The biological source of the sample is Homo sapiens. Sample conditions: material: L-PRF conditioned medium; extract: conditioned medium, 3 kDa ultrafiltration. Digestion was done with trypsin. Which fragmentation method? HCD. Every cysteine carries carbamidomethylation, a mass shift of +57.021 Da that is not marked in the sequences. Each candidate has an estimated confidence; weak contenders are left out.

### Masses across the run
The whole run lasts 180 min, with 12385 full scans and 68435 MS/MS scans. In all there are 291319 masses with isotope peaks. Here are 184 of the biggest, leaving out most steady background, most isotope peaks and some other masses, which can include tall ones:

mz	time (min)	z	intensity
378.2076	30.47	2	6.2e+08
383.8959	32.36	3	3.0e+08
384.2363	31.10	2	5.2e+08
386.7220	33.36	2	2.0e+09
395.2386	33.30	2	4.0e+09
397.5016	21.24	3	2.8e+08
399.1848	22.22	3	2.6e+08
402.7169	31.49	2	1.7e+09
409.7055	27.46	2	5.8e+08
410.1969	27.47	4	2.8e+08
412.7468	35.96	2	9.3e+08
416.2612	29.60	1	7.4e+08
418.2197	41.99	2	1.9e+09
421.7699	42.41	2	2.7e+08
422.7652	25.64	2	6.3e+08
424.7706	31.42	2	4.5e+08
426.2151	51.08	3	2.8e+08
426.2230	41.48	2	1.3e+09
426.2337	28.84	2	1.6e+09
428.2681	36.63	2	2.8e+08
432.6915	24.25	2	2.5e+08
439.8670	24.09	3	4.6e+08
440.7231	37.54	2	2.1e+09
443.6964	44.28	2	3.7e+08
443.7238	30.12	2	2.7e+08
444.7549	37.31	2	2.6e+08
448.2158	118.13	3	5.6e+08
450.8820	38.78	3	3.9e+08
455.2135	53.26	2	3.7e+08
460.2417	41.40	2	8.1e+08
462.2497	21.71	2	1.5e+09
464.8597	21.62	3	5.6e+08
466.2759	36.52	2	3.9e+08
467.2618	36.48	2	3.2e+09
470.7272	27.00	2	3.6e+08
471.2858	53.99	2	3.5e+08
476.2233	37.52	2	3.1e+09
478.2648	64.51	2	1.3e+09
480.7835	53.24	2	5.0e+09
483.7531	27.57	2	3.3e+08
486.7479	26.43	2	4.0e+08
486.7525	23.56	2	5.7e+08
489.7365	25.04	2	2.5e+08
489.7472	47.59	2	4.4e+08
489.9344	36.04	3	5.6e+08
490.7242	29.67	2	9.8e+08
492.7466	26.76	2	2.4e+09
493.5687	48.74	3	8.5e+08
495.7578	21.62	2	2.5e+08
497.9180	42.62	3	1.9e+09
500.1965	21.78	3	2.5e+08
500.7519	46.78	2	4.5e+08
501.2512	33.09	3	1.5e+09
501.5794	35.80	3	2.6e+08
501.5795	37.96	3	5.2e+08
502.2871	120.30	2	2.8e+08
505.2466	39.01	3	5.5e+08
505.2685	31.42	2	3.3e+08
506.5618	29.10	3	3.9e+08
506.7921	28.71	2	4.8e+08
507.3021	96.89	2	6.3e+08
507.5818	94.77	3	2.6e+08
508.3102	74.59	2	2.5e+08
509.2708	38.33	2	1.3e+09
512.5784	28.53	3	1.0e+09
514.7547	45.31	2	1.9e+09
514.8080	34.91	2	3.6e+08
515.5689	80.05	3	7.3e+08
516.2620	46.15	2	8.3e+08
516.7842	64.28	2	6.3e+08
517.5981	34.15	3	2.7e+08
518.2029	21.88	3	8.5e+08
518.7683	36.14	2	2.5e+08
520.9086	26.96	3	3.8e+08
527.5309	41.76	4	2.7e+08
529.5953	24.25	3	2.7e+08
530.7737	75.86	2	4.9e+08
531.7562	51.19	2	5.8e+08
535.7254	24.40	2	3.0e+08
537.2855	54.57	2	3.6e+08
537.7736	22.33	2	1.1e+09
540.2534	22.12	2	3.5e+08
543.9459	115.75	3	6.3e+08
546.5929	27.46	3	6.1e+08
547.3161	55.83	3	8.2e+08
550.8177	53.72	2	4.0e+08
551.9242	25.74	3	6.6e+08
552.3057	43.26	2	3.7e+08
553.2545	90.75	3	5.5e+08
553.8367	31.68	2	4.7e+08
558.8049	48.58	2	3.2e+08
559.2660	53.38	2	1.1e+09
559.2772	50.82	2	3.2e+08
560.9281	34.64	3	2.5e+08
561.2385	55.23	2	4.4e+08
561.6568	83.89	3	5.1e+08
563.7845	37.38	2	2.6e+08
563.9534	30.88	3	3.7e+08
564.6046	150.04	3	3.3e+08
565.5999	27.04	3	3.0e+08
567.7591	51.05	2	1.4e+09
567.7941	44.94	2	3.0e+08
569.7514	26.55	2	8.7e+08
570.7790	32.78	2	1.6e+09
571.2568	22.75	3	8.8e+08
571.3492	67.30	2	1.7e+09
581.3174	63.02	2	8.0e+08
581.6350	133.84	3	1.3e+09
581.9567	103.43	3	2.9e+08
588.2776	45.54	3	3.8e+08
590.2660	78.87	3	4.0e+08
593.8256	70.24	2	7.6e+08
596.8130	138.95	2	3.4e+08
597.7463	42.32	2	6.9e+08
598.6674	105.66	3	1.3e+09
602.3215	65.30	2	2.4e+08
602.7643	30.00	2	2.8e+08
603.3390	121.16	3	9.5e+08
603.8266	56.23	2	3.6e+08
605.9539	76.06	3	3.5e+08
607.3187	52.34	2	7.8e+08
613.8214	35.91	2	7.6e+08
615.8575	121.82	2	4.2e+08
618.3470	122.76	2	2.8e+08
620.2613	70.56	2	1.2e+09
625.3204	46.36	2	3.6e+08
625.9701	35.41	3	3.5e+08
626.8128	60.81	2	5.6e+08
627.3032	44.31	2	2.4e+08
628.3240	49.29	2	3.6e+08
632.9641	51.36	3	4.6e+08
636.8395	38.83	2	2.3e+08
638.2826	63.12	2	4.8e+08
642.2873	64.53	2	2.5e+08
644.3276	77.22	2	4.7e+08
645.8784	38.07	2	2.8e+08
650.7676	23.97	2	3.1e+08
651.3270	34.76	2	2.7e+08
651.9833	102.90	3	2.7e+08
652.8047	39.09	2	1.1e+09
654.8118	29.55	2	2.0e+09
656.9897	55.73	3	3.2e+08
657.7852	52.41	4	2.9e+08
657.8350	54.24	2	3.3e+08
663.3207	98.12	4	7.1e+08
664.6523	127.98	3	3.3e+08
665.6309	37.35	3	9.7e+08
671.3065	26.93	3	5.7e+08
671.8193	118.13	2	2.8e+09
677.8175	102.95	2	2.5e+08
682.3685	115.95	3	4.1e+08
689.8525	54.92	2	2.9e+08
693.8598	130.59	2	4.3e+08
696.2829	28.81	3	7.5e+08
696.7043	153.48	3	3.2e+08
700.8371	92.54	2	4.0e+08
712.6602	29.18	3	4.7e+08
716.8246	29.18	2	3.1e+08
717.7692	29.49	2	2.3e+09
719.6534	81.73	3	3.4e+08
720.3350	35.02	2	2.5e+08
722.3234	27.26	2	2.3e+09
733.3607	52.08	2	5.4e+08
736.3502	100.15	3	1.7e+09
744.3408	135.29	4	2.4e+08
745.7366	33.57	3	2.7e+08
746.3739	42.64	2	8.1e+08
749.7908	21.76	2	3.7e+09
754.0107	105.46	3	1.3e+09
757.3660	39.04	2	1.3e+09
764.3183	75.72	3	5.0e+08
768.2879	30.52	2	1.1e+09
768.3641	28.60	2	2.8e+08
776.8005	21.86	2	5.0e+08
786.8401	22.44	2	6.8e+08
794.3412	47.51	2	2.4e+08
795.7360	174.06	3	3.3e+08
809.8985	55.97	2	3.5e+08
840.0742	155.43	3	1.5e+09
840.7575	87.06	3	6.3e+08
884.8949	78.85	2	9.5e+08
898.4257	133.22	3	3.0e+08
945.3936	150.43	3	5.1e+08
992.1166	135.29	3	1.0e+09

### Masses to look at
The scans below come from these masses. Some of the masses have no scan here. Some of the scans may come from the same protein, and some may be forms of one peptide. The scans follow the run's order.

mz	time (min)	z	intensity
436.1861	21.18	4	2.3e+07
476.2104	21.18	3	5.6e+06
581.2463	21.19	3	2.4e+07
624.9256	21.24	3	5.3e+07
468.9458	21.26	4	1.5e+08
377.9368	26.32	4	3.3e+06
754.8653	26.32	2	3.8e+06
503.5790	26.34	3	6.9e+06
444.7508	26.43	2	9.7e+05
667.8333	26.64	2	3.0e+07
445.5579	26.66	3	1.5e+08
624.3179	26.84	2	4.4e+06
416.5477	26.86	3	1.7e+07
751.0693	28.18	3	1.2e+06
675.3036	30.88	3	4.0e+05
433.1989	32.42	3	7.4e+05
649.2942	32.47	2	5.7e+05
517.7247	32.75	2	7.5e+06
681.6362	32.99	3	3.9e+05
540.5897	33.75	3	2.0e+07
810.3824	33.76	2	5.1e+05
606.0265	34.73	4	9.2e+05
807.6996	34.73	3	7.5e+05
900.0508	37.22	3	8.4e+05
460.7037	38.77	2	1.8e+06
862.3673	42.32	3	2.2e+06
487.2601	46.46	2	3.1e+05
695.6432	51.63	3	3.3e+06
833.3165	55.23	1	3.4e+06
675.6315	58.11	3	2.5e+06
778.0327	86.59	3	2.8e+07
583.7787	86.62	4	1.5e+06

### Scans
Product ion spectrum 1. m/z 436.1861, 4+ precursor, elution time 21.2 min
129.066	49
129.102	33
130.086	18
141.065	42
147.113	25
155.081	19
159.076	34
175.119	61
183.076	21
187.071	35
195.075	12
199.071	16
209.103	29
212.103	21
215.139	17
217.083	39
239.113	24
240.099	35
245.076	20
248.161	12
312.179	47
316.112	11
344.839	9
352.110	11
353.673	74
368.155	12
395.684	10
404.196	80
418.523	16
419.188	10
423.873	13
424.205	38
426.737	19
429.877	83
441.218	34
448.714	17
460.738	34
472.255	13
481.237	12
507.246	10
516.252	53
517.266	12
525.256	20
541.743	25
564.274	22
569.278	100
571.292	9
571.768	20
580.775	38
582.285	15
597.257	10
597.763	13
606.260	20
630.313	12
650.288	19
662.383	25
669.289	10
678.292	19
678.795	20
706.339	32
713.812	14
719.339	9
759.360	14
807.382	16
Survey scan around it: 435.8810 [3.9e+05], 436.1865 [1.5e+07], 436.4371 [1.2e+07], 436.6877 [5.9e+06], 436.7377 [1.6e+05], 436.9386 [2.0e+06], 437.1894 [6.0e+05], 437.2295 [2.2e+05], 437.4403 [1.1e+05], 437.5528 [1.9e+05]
Putative peptide: ADEAGSEADHEGTHSTK
Chance of being right: 0.99
Source protein: Fibrinogen alpha chain (FGA, P02671)
Labelled peaks:
147.11: y1
248.16: y2
472.26: y4
630.31: y6
759.36: y7
448.71: y8++
541.74: y10++
606.26: y11++
678.29: y13++
713.81: y14++
187.07: b2
316.11: b3
129.10: y1-H2O
130.09: y1-NH3
597.26: y11-H2O++
669.29: y13-H2O++
159.08: a2
597.76: y11-H2O++ M+1
678.80: y13++ M+1

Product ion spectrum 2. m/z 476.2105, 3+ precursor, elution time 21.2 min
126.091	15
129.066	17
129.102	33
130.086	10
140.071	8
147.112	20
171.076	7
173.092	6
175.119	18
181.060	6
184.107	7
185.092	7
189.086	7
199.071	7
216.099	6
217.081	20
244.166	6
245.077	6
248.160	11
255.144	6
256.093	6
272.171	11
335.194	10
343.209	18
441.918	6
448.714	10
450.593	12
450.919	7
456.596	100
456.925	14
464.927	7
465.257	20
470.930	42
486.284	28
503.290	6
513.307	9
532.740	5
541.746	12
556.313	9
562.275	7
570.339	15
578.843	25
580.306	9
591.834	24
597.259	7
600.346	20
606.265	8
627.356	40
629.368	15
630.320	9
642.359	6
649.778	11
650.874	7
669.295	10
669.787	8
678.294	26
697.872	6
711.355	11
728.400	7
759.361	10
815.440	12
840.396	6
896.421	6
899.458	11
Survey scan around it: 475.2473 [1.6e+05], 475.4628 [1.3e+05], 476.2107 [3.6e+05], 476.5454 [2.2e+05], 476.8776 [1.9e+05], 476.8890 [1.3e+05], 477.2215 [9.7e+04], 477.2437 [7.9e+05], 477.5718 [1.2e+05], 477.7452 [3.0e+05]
Against scan 1, this peptide measures about 315.11 Da lighter. The two peak together, so the shorter may have broken off the longer in the ion source. Shared peaks include scan 1's y1, y2, y6, y7, y8++, y10++, y11++ and y13++.
Putative peptide: AGSEADHEGTHSTK
Chance of being right: 0.99
Source protein: Fibrinogen alpha chain (FGA, P02671)
Labelled peaks:
147.11: y1
248.16: y2
335.19: y3
630.32: y6
759.36: y7
896.42: y8
448.71: y8++
541.75: y10++
606.27: y11++
649.78: y12++
678.29: y13++
129.07: b2
216.10: b3
129.10: y1-H2O
130.09: y1-NH3
532.74: y10-H2O++
597.26: y11-H2O++
669.30: y13-H2O++
669.79: y13-NH3++

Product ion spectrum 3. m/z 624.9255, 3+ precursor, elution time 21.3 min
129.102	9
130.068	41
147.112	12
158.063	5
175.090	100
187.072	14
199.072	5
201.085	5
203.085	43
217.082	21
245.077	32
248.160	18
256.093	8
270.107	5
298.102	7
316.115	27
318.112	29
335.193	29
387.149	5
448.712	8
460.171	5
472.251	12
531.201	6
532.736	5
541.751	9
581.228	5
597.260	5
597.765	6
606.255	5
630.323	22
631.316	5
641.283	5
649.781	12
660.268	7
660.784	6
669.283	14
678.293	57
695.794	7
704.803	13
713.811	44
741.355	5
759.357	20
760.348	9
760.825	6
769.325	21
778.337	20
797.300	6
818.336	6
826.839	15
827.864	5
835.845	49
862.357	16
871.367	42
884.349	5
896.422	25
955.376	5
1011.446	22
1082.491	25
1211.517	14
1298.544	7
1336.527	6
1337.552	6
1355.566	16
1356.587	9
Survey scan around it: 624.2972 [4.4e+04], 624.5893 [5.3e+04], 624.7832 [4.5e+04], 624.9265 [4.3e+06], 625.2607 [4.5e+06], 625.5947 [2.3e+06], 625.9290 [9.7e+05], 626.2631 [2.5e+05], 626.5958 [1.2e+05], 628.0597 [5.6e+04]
Compared with scan 1, this peptide measures about 131.04 Da heavier. The peaks in common include scan 1's y2, y4, y6, y7, y8++, y10++, y13++ and y14++. Shifted by that mass: scan 1's b2 to 318.11 (b3 here).
Putative peptide: MADEAGSEADHEGTHSTK
Chance of being right: 0.99
Source protein: Fibrinogen alpha chain (FGA, P02671)
Labelled peaks:
147.11: y1
248.16: y2
335.19: y3
472.25: y4
630.32: y6
759.36: y7
896.42: y8
448.71: y8++
1011.45: y9
1082.49: y10
541.75: y10++
1211.52: y11
1298.54: y12
649.78: y12++
1355.57: y13
678.29: y13++
713.81: y14++
778.34: y15++
835.85: y16++
871.37: y17++
203.09: b2
318.11: b3
129.10: y1-H2O
741.36: y7-H2O
532.74: y10-H2O++
597.26: y11-H2O++
1337.55: y13-H2O
669.28: y13-H2O++
704.80: y14-H2O++
769.33: y15-H2O++
826.84: y16-H2O++
862.36: y17-H2O++
175.09: a2
187.07: internal AD
199.07: internal SE-H2O
201.09: internal EA
217.08: internal SE
245.08: internal DE
298.10: internal ADE-H2O
316.12: internal ADE
387.15: internal ADEA
597.77: y11-H2O++ M+1

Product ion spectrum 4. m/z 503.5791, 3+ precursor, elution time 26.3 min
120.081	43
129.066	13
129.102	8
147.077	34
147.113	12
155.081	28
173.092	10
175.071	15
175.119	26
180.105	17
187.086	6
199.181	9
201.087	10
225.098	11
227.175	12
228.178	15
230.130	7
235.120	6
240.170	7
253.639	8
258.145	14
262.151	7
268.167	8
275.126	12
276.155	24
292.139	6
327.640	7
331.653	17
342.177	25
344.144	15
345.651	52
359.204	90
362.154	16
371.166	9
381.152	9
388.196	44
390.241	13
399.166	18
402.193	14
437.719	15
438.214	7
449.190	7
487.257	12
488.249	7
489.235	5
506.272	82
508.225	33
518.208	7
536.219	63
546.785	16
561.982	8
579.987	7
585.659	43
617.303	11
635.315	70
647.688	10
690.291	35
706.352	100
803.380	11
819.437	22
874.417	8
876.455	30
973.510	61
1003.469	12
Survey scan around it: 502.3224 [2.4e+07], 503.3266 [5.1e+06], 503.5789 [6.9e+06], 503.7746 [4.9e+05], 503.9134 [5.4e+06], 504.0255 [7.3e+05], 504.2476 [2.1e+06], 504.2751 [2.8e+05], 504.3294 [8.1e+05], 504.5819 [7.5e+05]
Putative peptide: SSSHHPGIAEFPSR
Chance of being right: 0.99
Source protein: Fibrinogen alpha chain (FGA, P02671)
Labelled peaks:
175.12: y1
262.15: y2
359.20: y3
180.11: y3++
506.27: y4
253.64: y4++
635.32: y5
706.35: y6
819.44: y7
876.46: y8
973.51: y9
487.26: y9++
175.07: b2
399.17: b4
536.22: b5
690.29: b7
345.65: b7++
803.38: b8
402.19: b8++
874.42: b9
1003.47: b10
342.18: y3-NH3
617.30: y5-H2O
546.79: y10-H2O++
381.15: b4-H2O
518.21: b5-H2O
147.08: a2
371.17: a4
508.23: a5
155.08: internal PG
173.09: internal AE-CO
201.09: internal AE
225.10: internal SH
235.12: internal HP
268.17: internal PGI
275.13: internal HH
292.14: internal HPG
344.14: internal SHH-H2O
362.15: internal SHH
449.19: internal SSHH
120.08: imm. F

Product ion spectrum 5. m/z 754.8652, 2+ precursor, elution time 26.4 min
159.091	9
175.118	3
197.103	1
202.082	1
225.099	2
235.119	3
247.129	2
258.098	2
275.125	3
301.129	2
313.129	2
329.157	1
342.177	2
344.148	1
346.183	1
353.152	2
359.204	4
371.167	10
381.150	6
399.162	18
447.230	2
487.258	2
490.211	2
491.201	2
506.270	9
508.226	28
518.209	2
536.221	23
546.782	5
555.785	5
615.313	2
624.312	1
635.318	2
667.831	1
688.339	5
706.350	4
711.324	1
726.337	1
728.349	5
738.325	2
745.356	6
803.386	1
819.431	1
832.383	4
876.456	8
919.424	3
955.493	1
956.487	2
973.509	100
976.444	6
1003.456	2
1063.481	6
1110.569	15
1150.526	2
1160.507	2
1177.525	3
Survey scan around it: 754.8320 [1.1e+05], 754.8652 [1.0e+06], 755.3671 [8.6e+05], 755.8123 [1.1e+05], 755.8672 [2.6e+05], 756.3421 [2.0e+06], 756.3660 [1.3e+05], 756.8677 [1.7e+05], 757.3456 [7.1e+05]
Same neutral mass as scan 4, in a different charge state and at about the same time. The peaks in common include scan 4's y3, y4, y5, y6, y7, y8, y9 and y9++.
Putative peptide: SSSHHPGIAEFPSR
Chance of being right: 0.99
Source protein: Fibrinogen alpha chain (FGA, P02671)
Labelled peaks:
175.12: y1
359.20: y3
506.27: y4
635.32: y5
706.35: y6
819.43: y7
876.46: y8
973.51: y9
487.26: y9++
1110.57: y10
555.79: y10++
624.31: y11++
667.83: y12++
399.16: b4
536.22: b5
803.39: b8
1003.46: b10
1150.53: b11
342.18: y3-NH3
688.34: y6-H2O
955.49: y9-H2O
956.49: y9-NH3
546.78: y10-H2O++
615.31: y11-H2O++
381.15: b4-H2O
518.21: b5-H2O
371.17: a4
508.23: a5
197.10: internal SH-CO
225.10: internal SH
235.12: internal HP
247.13: internal HH-CO
275.13: internal HH

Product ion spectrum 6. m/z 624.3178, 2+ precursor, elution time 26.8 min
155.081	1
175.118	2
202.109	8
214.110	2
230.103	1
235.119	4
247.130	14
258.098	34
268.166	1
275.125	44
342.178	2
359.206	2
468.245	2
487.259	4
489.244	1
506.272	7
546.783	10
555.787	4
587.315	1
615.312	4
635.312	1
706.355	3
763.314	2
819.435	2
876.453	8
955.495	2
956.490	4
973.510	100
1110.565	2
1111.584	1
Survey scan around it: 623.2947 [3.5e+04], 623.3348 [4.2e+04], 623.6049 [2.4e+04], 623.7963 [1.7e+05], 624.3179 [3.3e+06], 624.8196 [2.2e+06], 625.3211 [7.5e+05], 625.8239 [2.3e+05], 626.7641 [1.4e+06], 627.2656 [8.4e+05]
Against scan 4, the neutral mass is about 261.09 Da lighter. Shared peaks include that scan's y3, y4, y5, y6, y7, y8, y9 and y9++. Moved by the same mass: scan 4's b5 to 275.13 (b2 here).
Putative peptide: HHPGIAEFPSR
Chance of being right: 0.99
Source protein: Fibrinogen alpha chain (FGA, P02671)
Labelled peaks:
175.12: y1
359.21: y3
506.27: y4
635.31: y5
706.36: y6
819.44: y7
876.45: y8
973.51: y9
487.26: y9++
1110.57: y10
555.79: y10++
275.13: b2
342.18: y3-NH3
489.24: y4-NH3
955.50: y9-H2O
956.49: y9-NH3
546.78: y10-H2O++
247.13: a2
615.31: prec-H2O++
155.08: internal PG
235.12: internal HP
268.17: internal PGI
468.25: internal PGIAE

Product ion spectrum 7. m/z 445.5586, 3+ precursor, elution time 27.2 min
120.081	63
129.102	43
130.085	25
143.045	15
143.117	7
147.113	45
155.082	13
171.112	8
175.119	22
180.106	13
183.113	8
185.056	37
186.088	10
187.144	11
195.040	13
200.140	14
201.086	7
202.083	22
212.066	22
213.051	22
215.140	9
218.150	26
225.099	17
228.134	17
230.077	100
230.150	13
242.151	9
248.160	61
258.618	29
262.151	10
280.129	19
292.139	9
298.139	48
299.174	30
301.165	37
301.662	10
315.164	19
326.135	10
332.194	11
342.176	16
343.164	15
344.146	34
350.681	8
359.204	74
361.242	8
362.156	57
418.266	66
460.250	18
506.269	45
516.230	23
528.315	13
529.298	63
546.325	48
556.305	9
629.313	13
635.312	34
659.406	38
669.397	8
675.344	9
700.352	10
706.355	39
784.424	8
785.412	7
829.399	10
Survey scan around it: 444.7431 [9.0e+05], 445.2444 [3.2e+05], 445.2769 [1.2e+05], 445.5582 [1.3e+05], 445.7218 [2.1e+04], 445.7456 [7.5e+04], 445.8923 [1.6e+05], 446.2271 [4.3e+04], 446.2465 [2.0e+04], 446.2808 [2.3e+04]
Against scan 6, the neutral mass is about 87.03 Da heavier. Shared peaks include that scan's y1, y3, y4, y5 and y6. Shifted by that mass: scan 6's b2 to 362.16 (b3 here).
Putative peptide: SHHPGIAEFPSR
Chance of being right: 0.99
Source protein: Fibrinogen alpha chain (FGA, P02671)
Labelled peaks:
175.12: y1
262.15: y2
359.20: y3
180.11: y3++
506.27: y4
635.31: y5
706.36: y6
225.10: b2
362.16: b3
516.23: b5
258.62: b5++
629.31: b6
315.16: b6++
700.35: b7
350.68: b7++
829.40: b8
342.18: y3-NH3
344.15: b3-H2O
242.15: internal GIA
292.14: internal HPG
120.08: imm. F

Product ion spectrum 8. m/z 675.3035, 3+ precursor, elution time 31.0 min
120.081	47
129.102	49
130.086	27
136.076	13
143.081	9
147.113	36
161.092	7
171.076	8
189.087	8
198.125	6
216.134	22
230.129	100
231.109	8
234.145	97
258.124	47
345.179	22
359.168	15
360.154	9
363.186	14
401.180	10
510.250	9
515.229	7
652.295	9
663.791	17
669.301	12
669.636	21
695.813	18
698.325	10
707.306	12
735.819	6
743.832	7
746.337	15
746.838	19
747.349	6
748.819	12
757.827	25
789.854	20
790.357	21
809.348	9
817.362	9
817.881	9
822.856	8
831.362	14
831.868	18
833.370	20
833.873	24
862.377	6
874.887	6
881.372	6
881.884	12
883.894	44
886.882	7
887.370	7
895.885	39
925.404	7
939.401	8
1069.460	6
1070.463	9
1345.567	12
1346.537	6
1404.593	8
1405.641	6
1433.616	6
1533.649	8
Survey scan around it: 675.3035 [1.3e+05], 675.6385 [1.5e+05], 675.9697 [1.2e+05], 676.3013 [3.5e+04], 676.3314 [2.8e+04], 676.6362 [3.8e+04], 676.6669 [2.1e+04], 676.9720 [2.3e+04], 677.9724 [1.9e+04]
Putative peptide: QFT(-18.01)SSTSYNRGDSTFESK
Chance of being right: 0.65
Close rivals: QFTS(-18.01)STSYNRGDSTFESK - 0.15
These differ only in where the modification sits.
Source protein: Fibrinogen alpha chain (FGA, P02671), if the peptide is right
Labelled peaks, taking the likeliest candidate:
147.11: y1
234.15: y2
363.19: y3
510.25: y4
698.33: y6
652.30: y11++
695.81: y12++
746.34: y13++
789.85: y14++
833.37: y15++
874.89: y16++
359.17: b3
663.79: b12++
707.31: b13++
757.83: b14++
831.36: b15++
895.89: b16++
939.40: b17++
129.10: y1-H2O
130.09: y1-NH3
216.13: y2-H2O
345.18: y3-H2O
258.12: b2-H2O
515.23: b5-H2O
748.82: b14-H2O++
822.86: b15-NH3++
886.88: b16-H2O++
887.37: b16-NH3++
669.30: prec-H2O+++
669.64: prec-NH3+++
143.08: internal T(-18.01)S-CO
161.09: internal ST-CO
171.08: internal T(-18.01)S
189.09: internal ST
120.08: imm. F
136.08: imm. Y
746.84: y13++ M+1
790.36: y14++ M+1
831.87: b15++ M+1
833.87: y15++ M+1

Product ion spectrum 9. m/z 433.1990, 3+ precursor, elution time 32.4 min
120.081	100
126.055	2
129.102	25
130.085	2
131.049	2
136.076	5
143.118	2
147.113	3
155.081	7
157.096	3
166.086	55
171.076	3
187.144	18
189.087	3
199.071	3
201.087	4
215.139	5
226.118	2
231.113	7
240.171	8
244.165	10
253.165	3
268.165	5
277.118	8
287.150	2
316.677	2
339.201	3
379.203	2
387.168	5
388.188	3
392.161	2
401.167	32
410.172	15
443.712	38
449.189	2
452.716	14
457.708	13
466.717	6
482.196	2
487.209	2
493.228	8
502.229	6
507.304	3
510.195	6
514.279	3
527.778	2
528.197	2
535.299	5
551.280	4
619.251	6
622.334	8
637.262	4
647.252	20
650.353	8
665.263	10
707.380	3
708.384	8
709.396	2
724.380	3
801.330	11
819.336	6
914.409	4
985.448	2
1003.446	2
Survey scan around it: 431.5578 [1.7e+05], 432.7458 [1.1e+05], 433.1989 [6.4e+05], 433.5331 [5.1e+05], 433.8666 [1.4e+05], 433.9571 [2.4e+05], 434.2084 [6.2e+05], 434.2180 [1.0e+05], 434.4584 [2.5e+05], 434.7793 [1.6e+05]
Putative peptide: ESSSHHPGIAEF
Chance of being right: 0.99
Source protein: Fibrinogen alpha chain (FGA, P02671)
Labelled peaks:
166.09: y1
528.20: b5
665.26: b6
819.34: b8
410.17: b8++
466.72: b9++
1003.45: b10
502.23: b10++
277.12: y2-H2O
199.07: b2-H2O
510.20: b5-H2O
647.25: b6-H2O
801.33: b8-H2O
401.17: b8-H2O++
914.41: b9-H2O
457.71: b9-H2O++
985.45: b10-H2O
493.23: b10-H2O++
189.09: a2
155.08: internal PG
201.09: internal AE
268.17: internal PGI
339.20: internal PGIA
449.19: internal SSHH
120.08: imm. F

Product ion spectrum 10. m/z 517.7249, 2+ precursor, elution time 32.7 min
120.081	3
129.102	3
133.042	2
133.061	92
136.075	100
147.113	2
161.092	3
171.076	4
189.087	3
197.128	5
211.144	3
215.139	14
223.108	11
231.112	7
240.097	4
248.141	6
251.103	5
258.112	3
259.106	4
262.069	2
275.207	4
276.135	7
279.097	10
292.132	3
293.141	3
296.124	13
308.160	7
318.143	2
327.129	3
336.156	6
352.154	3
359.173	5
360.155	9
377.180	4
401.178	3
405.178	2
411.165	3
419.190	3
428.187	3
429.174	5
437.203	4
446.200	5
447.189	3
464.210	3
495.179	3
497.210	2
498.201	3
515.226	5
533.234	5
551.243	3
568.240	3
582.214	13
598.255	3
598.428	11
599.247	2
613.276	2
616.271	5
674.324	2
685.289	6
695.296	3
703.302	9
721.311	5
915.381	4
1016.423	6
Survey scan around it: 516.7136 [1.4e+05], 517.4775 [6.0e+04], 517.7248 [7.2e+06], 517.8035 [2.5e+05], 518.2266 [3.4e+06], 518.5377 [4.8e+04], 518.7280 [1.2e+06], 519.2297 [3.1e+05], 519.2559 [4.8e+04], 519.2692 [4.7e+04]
Putative peptide: QFTSSTSYN
Chance of being right: 0.99
Source protein: Fibrinogen alpha chain (FGA, P02671)
Labelled peaks:
133.06: y1
296.12: y2
276.14: b2
377.18: b3
464.21: b4
551.24: b5
279.10: y2-NH3
259.11: b2-NH3
359.17: b3-H2O
360.16: b3-NH3
446.20: b4-H2O
447.19: b4-NH3
533.23: b5-H2O
721.31: b7-H2O
248.14: a2
161.09: internal TS-CO
171.08: internal TS-H2O
189.09: internal TS
223.11: internal SY-CO
251.10: internal SY
318.14: internal FTS-H2O
336.16: internal FTS
120.08: imm. F
136.08: imm. Y

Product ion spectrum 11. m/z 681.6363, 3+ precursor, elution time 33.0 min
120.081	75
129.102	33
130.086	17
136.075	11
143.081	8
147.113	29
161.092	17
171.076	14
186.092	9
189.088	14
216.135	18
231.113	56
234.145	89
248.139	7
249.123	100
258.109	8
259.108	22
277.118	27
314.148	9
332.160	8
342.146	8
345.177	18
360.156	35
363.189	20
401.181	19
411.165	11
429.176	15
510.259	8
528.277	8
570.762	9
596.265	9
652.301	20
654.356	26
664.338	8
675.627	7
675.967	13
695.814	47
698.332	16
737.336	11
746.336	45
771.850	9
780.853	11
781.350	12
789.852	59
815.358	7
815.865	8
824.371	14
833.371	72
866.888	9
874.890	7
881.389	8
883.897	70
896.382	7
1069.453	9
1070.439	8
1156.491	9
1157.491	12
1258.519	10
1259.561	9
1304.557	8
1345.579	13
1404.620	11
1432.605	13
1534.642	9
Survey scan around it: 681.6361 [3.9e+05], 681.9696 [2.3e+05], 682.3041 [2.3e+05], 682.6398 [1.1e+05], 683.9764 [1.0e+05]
Putative peptide: Q(+0.98)FTSSTSYNRGDSTFESK
Chance of being right: 0.98
Source protein: Fibrinogen alpha chain (FGA, P02671)
Labelled peaks:
147.11: y1
234.15: y2
363.19: y3
510.26: y4
698.33: y6
570.76: y10++
652.30: y11++
695.81: y12++
746.34: y13++
789.85: y14++
833.37: y15++
883.90: y16++
277.12: b2
1345.58: b12
1432.61: b13
129.10: y1-H2O
130.09: y1-NH3
216.14: y2-H2O
345.18: y3-H2O
737.34: y13-H2O++
780.85: y14-H2O++
781.35: y14-NH3++
824.37: y15-H2O++
874.89: y16-H2O++
259.11: b2-H2O
360.16: b3-H2O
1156.49: b10-NH3
896.38: b16-H2O++
249.12: a2
675.63: prec-H2O+++
675.97: prec-NH3+++
161.09: internal TS-CO
171.08: internal TS-H2O
189.09: internal TS
120.08: imm. F
136.08: imm. Y
1157.49: b10-NH3 M+1

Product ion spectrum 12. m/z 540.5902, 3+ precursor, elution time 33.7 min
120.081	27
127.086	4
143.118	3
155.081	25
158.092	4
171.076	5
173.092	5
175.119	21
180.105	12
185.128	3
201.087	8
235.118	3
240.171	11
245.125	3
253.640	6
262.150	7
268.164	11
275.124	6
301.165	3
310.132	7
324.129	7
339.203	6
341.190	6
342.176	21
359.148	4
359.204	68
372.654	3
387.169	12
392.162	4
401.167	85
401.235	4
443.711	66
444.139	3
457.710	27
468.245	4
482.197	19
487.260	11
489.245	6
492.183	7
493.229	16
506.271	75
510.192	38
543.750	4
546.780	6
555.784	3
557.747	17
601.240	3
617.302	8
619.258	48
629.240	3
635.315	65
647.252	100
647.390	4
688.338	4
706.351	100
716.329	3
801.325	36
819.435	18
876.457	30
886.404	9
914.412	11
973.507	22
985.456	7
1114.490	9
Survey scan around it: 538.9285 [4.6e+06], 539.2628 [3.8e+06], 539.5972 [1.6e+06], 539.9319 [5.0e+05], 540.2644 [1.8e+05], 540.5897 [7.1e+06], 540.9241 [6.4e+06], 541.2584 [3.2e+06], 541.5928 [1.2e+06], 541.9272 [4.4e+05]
Against scan 5, this peptide measures about 111.03 Da heavier. The peaks in common include that scan's y4, y5, y6, y7, y8, y9, y9++ and y10++. Moved by the same mass: that scan's b4 to 510.19 (b5 here), b5 to 647.25 (b6 here), b8 to 914.41 (b9 here), b10 to 1114.49 (b11 here).
Putative peptide: (-18.01)-ESSSHHPGIAEFPSR
Chance of being right: 0.75
Source protein: Fibrinogen alpha chain (FGA, P02671), if the peptide is right
Labelled peaks:
175.12: y1
262.15: y2
359.20: y3
180.11: y3++
506.27: y4
253.64: y4++
635.32: y5
706.35: y6
819.44: y7
876.46: y8
973.51: y9
487.26: y9++
555.78: y10++
510.19: b5
647.25: b6
324.13: b6++
372.65: b7++
801.33: b8
401.17: b8++
914.41: b9
457.71: b9++
985.46: b10
493.23: b10++
1114.49: b11
557.75: b11++
158.09: y1-NH3
245.13: y2-NH3
341.19: y3-H2O
342.18: y3-NH3
489.25: y4-NH3
617.30: y5-H2O
688.34: y6-H2O
546.78: y10-H2O++
492.18: b5-H2O
629.24: b6-H2O
392.16: b8-H2O++
171.08: a2
482.20: a5
619.26: a6
127.09: internal PG-CO
155.08: internal PG
173.09: internal AE-CO
185.13: internal IA
201.09: internal AE
235.12: internal HP
268.16: internal PGI
275.12: internal HH
339.20: internal PGIA
468.25: internal PGIAE
120.08: imm. F

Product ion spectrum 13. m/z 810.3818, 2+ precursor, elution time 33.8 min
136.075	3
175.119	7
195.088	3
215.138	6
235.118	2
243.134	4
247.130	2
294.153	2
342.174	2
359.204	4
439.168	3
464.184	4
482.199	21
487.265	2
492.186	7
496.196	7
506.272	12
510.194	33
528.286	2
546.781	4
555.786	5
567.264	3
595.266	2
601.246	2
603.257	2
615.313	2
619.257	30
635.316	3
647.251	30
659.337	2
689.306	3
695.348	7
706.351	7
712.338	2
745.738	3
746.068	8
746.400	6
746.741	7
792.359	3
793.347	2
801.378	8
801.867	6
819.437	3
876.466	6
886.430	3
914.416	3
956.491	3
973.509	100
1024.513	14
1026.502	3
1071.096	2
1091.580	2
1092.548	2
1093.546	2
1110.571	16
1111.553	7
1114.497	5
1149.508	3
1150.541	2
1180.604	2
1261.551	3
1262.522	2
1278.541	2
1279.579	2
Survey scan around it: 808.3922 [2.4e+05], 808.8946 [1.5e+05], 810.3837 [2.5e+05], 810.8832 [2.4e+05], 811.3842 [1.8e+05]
Relative to scan 5, the neutral mass is about 111.03 Da heavier. Shared peaks include scan 5's y5, y6, y7, y8, y9, y9++, y10 and y10++. Shifted by that mass: scan 5's b4 to 510.19 (b5 here), b5 to 647.25 (b6 here), b8 to 914.42 (b9 here), b10 to 1114.50 (b11 here), b11 to 1261.55 (b12 here).
Putative peptide: (-18.01)-ESSSHHPGIAEFPSR
Chance of being right: 0.65
Source protein: Fibrinogen alpha chain (FGA, P02671), if the peptide is right
Labelled peaks:
175.12: y1
359.20: y3
506.27: y4
635.32: y5
706.35: y6
819.44: y7
876.47: y8
973.51: y9
487.27: y9++
1110.57: y10
555.79: y10++
510.19: b5
647.25: b6
914.42: b9
1114.50: b11
1261.55: b12
342.17: y3-NH3
956.49: y9-NH3
1092.55: y10-H2O
1093.55: y10-NH3
546.78: y10-H2O++
615.31: y11-H2O++
492.19: b5-H2O
482.20: a5
619.26: a6
801.38: prec-H2O++
801.87: prec-NH3++
235.12: internal HP

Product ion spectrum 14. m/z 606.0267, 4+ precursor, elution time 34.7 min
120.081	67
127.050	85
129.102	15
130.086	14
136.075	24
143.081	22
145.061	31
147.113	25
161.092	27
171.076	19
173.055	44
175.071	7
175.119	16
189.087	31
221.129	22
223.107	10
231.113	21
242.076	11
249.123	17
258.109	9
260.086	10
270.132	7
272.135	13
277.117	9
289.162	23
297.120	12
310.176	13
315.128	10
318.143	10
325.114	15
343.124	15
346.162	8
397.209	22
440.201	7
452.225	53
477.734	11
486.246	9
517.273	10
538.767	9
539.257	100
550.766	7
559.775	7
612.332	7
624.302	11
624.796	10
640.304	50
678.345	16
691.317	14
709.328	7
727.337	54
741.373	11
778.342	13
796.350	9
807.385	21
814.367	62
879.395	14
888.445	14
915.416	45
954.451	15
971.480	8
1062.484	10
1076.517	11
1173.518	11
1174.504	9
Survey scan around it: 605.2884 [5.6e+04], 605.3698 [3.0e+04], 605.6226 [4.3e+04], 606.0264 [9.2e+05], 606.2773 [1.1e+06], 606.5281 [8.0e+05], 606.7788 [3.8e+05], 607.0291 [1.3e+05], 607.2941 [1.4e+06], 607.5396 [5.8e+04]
Relative to scan 11, this peptide measures about 378.19 Da heavier. The peaks in common include that scan's b2 and y1. Moved by the same mass: scan 11's y2 to 612.33 (y5 here), y3 to 741.37 (y6 here), y4 to 888.45 (y7 here), y6 to 1076.52 (y9 here).
Putative peptide: Q(+0.98)FTSSTSYNRGDSTFESKSYK
Chance of being right: 0.80
Close rivals: QFTSSTSYN(+0.98)RGDSTFESKSYK - 0.05
These differ only in where the modification sits.
Source protein: Fibrinogen alpha chain (FGA, P02671)
Labelled peaks, taking the likeliest candidate:
147.11: y1
310.18: y2
397.21: y3
612.33: y5
741.37: y6
888.45: y7
1076.52: y9
538.77: y9++
624.80: y11++
277.12: b2
1173.52: b10
129.10: y1-H2O
130.09: y1-NH3
971.48: y8-H2O
486.25: y8-H2O++
1174.50: y10-NH3
249.12: a2
242.08: internal GDS-H2O
260.09: internal GDS
120.08: imm. F
136.08: imm. Y

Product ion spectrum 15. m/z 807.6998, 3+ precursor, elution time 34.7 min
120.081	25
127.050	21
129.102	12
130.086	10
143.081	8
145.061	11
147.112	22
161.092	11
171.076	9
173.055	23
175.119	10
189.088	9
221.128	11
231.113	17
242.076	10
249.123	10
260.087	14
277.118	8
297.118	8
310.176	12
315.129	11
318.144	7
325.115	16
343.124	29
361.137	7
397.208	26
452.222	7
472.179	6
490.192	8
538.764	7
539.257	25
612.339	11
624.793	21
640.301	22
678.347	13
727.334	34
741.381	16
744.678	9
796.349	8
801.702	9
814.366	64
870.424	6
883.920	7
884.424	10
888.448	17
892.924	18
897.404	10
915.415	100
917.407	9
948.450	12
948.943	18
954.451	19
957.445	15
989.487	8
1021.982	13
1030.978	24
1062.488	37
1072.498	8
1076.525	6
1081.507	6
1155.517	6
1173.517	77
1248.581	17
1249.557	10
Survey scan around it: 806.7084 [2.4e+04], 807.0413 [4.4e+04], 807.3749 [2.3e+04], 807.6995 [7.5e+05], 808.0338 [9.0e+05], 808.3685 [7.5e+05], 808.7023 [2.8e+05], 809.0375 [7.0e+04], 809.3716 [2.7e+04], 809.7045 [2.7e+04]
Relative to scan 11, this peptide measures about 378.19 Da heavier. Recurring here: that scan's b2 and y1. Shifted by that mass: scan 11's y2 to 612.34 (y5 here), y3 to 741.38 (y6 here), y4 to 888.45 (y7 here), y6 to 1076.53 (y9 here).
Putative peptide: Q(+0.98)FTSSTSYNRGDSTFESKSYK
Chance of being right: 0.90
Source protein: Fibrinogen alpha chain (FGA, P02671)
Labelled peaks:
147.11: y1
310.18: y2
397.21: y3
612.34: y5
741.38: y6
888.45: y7
989.49: y8
1076.53: y9
538.76: y9++
1248.58: y11
624.79: y11++
277.12: b2
1173.52: b10
129.10: y1-H2O
130.09: y1-NH3
870.42: y7-H2O
260.09: b2-NH3
361.14: b3-NH3
1155.52: b10-H2O
249.12: a2
801.70: prec-H2O+++
120.08: imm. F

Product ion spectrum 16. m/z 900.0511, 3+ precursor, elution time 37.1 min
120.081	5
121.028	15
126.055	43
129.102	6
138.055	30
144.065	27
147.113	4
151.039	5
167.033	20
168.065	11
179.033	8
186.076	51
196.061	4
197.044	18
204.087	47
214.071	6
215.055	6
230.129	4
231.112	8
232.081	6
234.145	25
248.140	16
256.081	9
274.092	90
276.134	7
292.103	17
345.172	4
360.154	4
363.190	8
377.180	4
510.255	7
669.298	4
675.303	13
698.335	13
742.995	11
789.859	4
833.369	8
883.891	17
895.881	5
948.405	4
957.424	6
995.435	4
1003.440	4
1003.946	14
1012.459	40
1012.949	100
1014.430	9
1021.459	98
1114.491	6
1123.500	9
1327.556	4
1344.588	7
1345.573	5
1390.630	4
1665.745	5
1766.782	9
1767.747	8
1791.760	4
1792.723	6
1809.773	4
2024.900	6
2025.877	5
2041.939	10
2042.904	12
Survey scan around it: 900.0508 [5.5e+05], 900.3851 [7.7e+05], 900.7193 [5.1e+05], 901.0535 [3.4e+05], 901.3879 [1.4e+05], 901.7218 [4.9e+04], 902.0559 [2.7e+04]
Putative peptide: QFTSSTSYNRGDSTFESK plus O-linked sugar of composition HexNAc1Hex1NeuAc1 (+656.228 Da), site not determined
Chance of being right: 0.90
Source protein: Fibrinogen alpha chain (FGA, P02671)
Labelled peaks:
147.11: y1
234.15: y2
363.19: y3
510.26: y4
698.34: y6
1390.63: y12
789.86: y14++
1665.75: y15
833.37: y15++
1766.78: y16
883.89: y16++
957.42: y17++
276.13: b2
377.18: b3
1344.59: b12
948.41: b17++
129.10: y1-H2O
345.17: y3-H2O
1123.50: y10-NH3
360.15: b3-NH3
1327.56: b12-NH3
1791.76: b16-NH3
895.88: b16-H2O++
248.14: a2
138.06: oxonium HexNAc fragment
144.07: oxonium HexNAc fragment
168.07: oxonium HexNAc-2H2O
186.08: oxonium HexNAc-H2O
204.09: oxonium HexNAc
274.09: oxonium NeuAc-H2O
292.10: oxonium NeuAc
1021.46: Y0++
2041.94: Y0
120.08: imm. F

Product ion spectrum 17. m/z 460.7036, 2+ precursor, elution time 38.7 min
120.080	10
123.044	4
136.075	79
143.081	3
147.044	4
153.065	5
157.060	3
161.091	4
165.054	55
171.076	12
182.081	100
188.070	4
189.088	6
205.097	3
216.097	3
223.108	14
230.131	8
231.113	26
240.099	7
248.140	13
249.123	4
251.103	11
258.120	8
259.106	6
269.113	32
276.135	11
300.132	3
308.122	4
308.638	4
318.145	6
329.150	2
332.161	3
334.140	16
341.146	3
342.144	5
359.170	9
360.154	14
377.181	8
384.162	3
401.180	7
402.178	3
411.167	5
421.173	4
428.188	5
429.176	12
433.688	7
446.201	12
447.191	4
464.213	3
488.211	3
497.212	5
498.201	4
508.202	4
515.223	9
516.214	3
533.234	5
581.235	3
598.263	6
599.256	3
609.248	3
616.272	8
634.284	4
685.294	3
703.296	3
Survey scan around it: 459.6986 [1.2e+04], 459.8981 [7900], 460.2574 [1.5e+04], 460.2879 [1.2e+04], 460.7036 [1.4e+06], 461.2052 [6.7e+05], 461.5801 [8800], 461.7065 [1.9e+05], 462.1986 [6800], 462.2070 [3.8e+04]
Compared with scan 10, the neutral mass is about 114.04 Da lighter. Shared peaks include that scan's b2, b3 and b4. Moved by the same mass: scan 10's y2 to 182.08 (y1 here).
Putative peptide: QFTSSTSY
Chance of being right: 0.98
Source protein: Fibrinogen alpha chain (FGA, P02671)
Labelled peaks:
182.08: y1
269.11: y2
276.14: b2
377.18: b3
464.21: b4
251.10: y2-H2O
258.12: b2-H2O
259.11: b2-NH3
359.17: b3-H2O
360.15: b3-NH3
446.20: b4-H2O
447.19: b4-NH3
533.23: b5-H2O
634.28: b6-H2O
248.14: a2
161.09: internal TS-CO
171.08: internal TS-H2O
189.09: internal TS
231.11: internal FT-H2O
249.12: internal FT
120.08: imm. F
136.08: imm. Y

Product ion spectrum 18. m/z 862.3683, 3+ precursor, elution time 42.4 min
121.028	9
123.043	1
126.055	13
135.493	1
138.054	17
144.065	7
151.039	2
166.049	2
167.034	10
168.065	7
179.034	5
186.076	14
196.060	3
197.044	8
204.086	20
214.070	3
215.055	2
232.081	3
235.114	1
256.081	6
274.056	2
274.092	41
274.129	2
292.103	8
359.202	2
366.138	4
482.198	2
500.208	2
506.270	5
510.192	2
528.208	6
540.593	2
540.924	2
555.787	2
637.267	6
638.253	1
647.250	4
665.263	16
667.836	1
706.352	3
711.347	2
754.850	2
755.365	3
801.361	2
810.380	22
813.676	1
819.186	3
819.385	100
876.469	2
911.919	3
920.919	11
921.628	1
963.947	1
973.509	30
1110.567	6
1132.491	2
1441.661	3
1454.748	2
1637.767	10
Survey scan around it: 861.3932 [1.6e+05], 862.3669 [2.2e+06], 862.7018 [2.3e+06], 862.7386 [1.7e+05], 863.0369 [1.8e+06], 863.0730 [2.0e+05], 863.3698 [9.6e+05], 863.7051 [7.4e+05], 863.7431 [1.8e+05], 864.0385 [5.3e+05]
Putative peptide: ESSSHHPGIAEFPSR plus O-linked sugar of composition HexNAc1Hex1NeuAc2 (+947.323 Da), site not determined
Chance of being right: 0.90
Source protein: Fibrinogen alpha chain (FGA, P02671)
Labelled peaks:
359.20: y3
506.27: y4
706.35: y6
876.47: y8
973.51: y9
1110.57: y10
555.79: y10++
667.84: y12++
711.35: y13++
528.21: b5
665.26: b6
1132.49: b11
510.19: b5-H2O
647.25: b6-H2O
500.21: a5
637.27: a6
138.05: oxonium HexNAc fragment
144.07: oxonium HexNAc fragment
168.07: oxonium HexNAc-2H2O
186.08: oxonium HexNAc-H2O
204.09: oxonium HexNAc
274.09: oxonium NeuAc-H2O
292.10: oxonium NeuAc
366.14: oxonium HexHexNAc
819.39: Y0++
920.92: Y1++
1637.77: Y0

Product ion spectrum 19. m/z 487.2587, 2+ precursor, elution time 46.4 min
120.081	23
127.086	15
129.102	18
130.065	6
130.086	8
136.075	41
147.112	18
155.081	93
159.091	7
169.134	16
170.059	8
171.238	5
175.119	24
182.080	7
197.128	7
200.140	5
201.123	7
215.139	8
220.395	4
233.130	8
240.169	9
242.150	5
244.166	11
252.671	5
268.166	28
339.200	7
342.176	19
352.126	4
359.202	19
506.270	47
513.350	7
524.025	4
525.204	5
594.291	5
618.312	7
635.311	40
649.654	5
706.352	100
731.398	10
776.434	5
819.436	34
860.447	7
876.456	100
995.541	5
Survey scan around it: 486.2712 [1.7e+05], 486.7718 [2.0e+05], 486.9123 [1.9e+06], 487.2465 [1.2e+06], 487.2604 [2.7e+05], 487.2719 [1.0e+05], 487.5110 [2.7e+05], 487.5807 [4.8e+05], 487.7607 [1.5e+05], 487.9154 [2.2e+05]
Against scan 6, the neutral mass is about 274.12 Da lighter. The peaks in common include scan 6's y1, y3, y4, y5, y6, y7 and y8.
Putative peptide: PGIAEFPSR
Chance of being right: 0.99
Source protein: Fibrinogen alpha chain (FGA, P02671)
Labelled peaks:
175.12: y1
359.20: y3
506.27: y4
635.31: y5
706.35: y6
819.44: y7
876.46: y8
155.08: b2
268.17: b3
339.20: b4
342.18: y3-NH3
127.09: a2
240.17: a3
242.15: internal GIA
120.08: imm. F

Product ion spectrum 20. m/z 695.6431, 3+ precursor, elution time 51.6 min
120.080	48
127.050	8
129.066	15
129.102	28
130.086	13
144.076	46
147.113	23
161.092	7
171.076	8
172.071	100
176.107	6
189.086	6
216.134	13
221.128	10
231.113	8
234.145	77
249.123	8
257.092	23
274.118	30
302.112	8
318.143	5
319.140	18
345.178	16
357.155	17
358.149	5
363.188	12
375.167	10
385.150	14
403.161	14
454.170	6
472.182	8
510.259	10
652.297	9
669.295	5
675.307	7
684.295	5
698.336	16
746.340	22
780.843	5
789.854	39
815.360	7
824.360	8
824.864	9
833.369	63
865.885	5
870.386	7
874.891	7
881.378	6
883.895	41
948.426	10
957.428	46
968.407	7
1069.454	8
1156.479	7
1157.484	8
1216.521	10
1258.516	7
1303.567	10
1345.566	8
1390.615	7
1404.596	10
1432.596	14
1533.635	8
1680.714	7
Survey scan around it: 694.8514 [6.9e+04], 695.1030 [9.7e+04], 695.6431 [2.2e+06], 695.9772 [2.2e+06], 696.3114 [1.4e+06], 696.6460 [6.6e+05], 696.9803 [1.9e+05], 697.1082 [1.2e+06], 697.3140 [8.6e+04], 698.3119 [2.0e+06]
Against scan 11, the neutral mass is about 42.02 Da heavier. Recurring here: that scan's y3, y4, y6, y11++, y13++, y14++, y15++ and y16++. Shifted by that mass: that scan's b2 to 319.14.
Putative peptide: (+43.01)-QFTSSTSYNRGDSTFESK
Chance of being right: 0.85
Source protein: Fibrinogen alpha chain (FGA, P02671)
Labelled peaks:
147.11: y1
234.15: y2
363.19: y3
510.26: y4
698.34: y6
870.39: y8
652.30: y11++
1390.62: y12
746.34: y13++
789.85: y14++
833.37: y15++
883.90: y16++
957.43: y17++
172.07: b1
319.14: b2
129.10: y1-H2O
130.09: y1-NH3
216.13: y2-H2O
345.18: y3-H2O
780.84: y14-H2O++
824.36: y15-H2O++
824.86: y15-NH3++
874.89: y16-H2O++
948.43: y17-H2O++
302.11: b2-NH3
403.16: b3-NH3
144.08: a1
161.09: internal TS-CO
171.08: internal TS-H2O
189.09: internal TS
221.13: internal FT-CO
231.11: internal FT-H2O
249.12: internal FT
120.08: imm. F

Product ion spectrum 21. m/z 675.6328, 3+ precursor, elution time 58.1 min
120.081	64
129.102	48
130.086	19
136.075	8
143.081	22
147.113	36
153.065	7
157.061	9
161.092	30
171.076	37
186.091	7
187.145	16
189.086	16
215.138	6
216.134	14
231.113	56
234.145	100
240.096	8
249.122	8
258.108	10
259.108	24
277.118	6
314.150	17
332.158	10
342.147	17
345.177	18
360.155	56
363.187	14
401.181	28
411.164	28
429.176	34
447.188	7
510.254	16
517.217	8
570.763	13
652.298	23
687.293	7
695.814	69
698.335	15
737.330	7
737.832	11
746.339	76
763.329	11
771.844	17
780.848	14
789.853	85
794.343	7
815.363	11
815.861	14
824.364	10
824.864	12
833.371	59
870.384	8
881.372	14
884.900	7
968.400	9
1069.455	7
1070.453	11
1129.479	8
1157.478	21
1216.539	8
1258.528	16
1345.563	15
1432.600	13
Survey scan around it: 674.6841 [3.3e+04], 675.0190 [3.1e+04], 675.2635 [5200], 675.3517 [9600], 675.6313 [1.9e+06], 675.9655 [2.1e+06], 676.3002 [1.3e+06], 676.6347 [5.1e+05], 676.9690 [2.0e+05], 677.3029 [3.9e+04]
Against scan 11, the neutral mass is about 18.01 Da lighter. Shared peaks include that scan's y4, y6, y10++, y11++, y12++, y13++, y14++ and y15++. Moved by the same mass: that scan's b2 to 259.11.
Putative peptide: (-17.03)-QFTSSTSYNRGDSTFESK
Chance of being right: 0.99
Source protein: Fibrinogen alpha chain (FGA, P02671)
Labelled peaks:
147.11: y1
234.15: y2
363.19: y3
510.25: y4
698.34: y6
870.38: y8
570.76: y10++
652.30: y11++
695.81: y12++
746.34: y13++
789.85: y14++
833.37: y15++
259.11: b2
360.16: b3
447.19: b4
129.10: y1-H2O
130.09: y1-NH3
216.13: y2-H2O
345.18: y3-H2O
737.33: y13-H2O++
737.83: y13-NH3++
780.85: y14-H2O++
824.36: y15-H2O++
824.86: y15-NH3++
342.15: b3-H2O
429.18: b4-H2O
231.11: a2
332.16: a3
161.09: internal TS-CO
171.08: internal TS-H2O
189.09: internal TS
249.12: internal FT
277.12: internal FE
120.08: imm. F
136.08: imm. Y

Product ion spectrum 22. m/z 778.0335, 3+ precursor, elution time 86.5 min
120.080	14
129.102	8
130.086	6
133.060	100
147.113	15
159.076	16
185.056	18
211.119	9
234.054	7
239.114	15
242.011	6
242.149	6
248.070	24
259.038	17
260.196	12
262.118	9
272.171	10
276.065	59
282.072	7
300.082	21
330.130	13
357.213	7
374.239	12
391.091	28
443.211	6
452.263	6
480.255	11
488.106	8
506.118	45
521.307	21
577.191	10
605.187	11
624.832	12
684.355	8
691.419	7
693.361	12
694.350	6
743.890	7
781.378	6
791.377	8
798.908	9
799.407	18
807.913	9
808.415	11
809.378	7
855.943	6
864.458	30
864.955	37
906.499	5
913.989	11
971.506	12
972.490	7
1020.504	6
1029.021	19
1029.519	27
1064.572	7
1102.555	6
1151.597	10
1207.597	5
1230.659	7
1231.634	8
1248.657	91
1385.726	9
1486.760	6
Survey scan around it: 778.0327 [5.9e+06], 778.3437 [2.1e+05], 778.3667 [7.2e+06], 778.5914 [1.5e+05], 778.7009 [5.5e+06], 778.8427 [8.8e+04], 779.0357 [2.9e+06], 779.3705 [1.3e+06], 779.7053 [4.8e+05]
Putative peptide: DCDDVLQTHPSGTQSGIFNIK
Chance of being right: 0.99
Source protein: Fibrinogen alpha chain (FGA, P02671)
Labelled peaks:
147.11: y1
260.20: y2
374.24: y3
521.31: y4
691.42: y6
906.50: y8
1064.57: y10
1151.60: y11
1248.66: y12
624.83: y12++
1385.73: y13
693.36: y13++
1486.76: y14
743.89: y14++
807.91: y15++
864.46: y16++
913.99: y17++
971.51: y18++
1029.02: y19++
276.07: b2
391.09: b3
506.12: b4
605.19: b5
129.10: y1-H2O
130.09: y1-NH3
357.21: y3-NH3
1231.63: y12-NH3
684.36: y13-H2O++
798.91: y15-H2O++
799.41: y15-NH3++
855.94: y16-NH3++
1020.50: y19-NH3++
488.11: b4-H2O
248.07: a2
577.19: a5
159.08: internal GT
211.12: internal TH-CO
239.11: internal TH
242.15: internal LQ
262.12: internal FN
330.13: internal DDV
443.21: internal DDVL
480.26: internal LQTH
120.08: imm. F
808.42: y15++ M+1
864.96: y16++ M+1
1029.52: y19++ M+1

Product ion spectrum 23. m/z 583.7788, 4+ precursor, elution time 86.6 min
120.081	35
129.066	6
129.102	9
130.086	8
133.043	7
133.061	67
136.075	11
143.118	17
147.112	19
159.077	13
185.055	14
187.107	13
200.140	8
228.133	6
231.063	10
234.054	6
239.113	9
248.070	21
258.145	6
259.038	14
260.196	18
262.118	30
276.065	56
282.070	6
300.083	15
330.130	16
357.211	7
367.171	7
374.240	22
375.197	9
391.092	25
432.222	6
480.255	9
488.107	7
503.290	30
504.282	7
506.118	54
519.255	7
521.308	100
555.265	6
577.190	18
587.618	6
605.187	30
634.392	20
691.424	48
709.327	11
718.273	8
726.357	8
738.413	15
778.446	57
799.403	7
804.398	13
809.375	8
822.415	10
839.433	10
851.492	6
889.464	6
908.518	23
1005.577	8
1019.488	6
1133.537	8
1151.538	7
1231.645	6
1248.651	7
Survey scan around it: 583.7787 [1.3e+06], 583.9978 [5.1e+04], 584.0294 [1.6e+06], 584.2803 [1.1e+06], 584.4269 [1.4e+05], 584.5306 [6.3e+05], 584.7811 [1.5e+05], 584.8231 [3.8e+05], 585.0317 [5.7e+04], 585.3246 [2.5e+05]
The same neutral mass as scan 22, in a different charge state and at about the same time. The peaks in common include that scan's b3, b4, b5, y1, y2, y3, y4 and y12.
Putative peptide: DCDDVLQTHPSGTQSGIFNIK
Chance of being right: 0.99
Source protein: Fibrinogen alpha chain (FGA, P02671)
Labelled peaks:
147.11: y1
260.20: y2
374.24: y3
521.31: y4
634.39: y5
778.45: y7
504.28: y9++
1248.65: y12
276.07: b2
391.09: b3
506.12: b4
605.19: b5
718.27: b6
129.10: y1-H2O
130.09: y1-NH3
357.21: y3-NH3
799.40: y15-NH3++
488.11: b4-H2O
248.07: a2
577.19: a5
159.08: internal GT
200.14: internal NI-CO
228.13: internal NI
231.06: internal DD
239.11: internal TH
258.15: internal SGI
262.12: internal FN
330.13: internal DDV
367.17: internal QTH
432.22: internal GIFN
480.26: internal LQTH
120.08: imm. F
133.04: imm. C(cam)

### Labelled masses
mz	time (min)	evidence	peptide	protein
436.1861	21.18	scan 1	ADEAGSEADHEGTHSTK	FGA
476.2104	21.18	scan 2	AGSEADHEGTHSTK	FGA
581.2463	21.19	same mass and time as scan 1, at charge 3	ADEAGSEADHEGTHSTK	FGA
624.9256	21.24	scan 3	MADEAGSEADHEGTHSTK	FGA
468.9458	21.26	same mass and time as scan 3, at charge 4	MADEAGSEADHEGTHSTK	FGA
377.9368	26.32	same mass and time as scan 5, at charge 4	SSSHHPGIAEFPSR	FGA
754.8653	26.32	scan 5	SSSHHPGIAEFPSR	FGA
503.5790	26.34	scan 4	SSSHHPGIAEFPSR	FGA
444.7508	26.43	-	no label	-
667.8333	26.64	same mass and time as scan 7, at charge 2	SHHPGIAEFPSR	FGA
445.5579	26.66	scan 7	SHHPGIAEFPSR	FGA
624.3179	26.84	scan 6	HHPGIAEFPSR	FGA
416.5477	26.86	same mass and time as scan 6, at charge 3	HHPGIAEFPSR	FGA
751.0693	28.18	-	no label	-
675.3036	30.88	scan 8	QFT(-18.01)SSTSYNRGDSTFESK (uncertain)	FGA, if the peptide is right
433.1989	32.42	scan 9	ESSSHHPGIAEF	FGA
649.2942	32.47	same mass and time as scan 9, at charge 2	ESSSHHPGIAEF	FGA
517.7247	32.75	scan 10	QFTSSTSYN	FGA
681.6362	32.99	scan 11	Q(+0.98)FTSSTSYNRGDSTFESK	FGA
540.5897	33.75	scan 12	(-18.01)-ESSSHHPGIAEFPSR (uncertain)	FGA, if the peptide is right
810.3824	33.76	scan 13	(-18.01)-ESSSHHPGIAEFPSR (uncertain)	FGA, if the peptide is right
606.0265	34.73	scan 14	Q(+0.98)FTSSTSYNRGDSTFESKSYK (site uncertain)	FGA
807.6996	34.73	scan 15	Q(+0.98)FTSSTSYNRGDSTFESKSYK	FGA
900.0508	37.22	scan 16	QFTSSTSYNRGDSTFESK with O-linked sugar of composition HexNAc1Hex1NeuAc1 (+656.228 Da); the site is not settled	FGA
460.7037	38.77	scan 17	QFTSSTSY	FGA
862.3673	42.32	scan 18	ESSSHHPGIAEFPSR + O-linked sugar of composition HexNAc1Hex1NeuAc2 (+947.323 Da) (site open)	FGA
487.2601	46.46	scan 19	PGIAEFPSR	FGA
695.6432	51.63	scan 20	(+43.01)-QFTSSTSYNRGDSTFESK	FGA
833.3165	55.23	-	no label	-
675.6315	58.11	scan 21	(-17.03)-QFTSSTSYNRGDSTFESK	FGA
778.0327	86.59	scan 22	DCDDVLQTHPSGTQSGIFNIK	FGA
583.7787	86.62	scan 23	DCDDVLQTHPSGTQSGIFNIK	FGA

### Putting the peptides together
- Scans 1, 2, 3, 4, 5, 6, 7, 9, 10, 11, 14, 15, 16, 17, 18, 19, 20, 21, 22 and 23: 14 peptides of Fibrinogen alpha chain (FGA, P02671). These scans cover residues 559-573, 582-620 and 631-651 of its 866 residues. Scans 8, 12 and 13 may belong here too.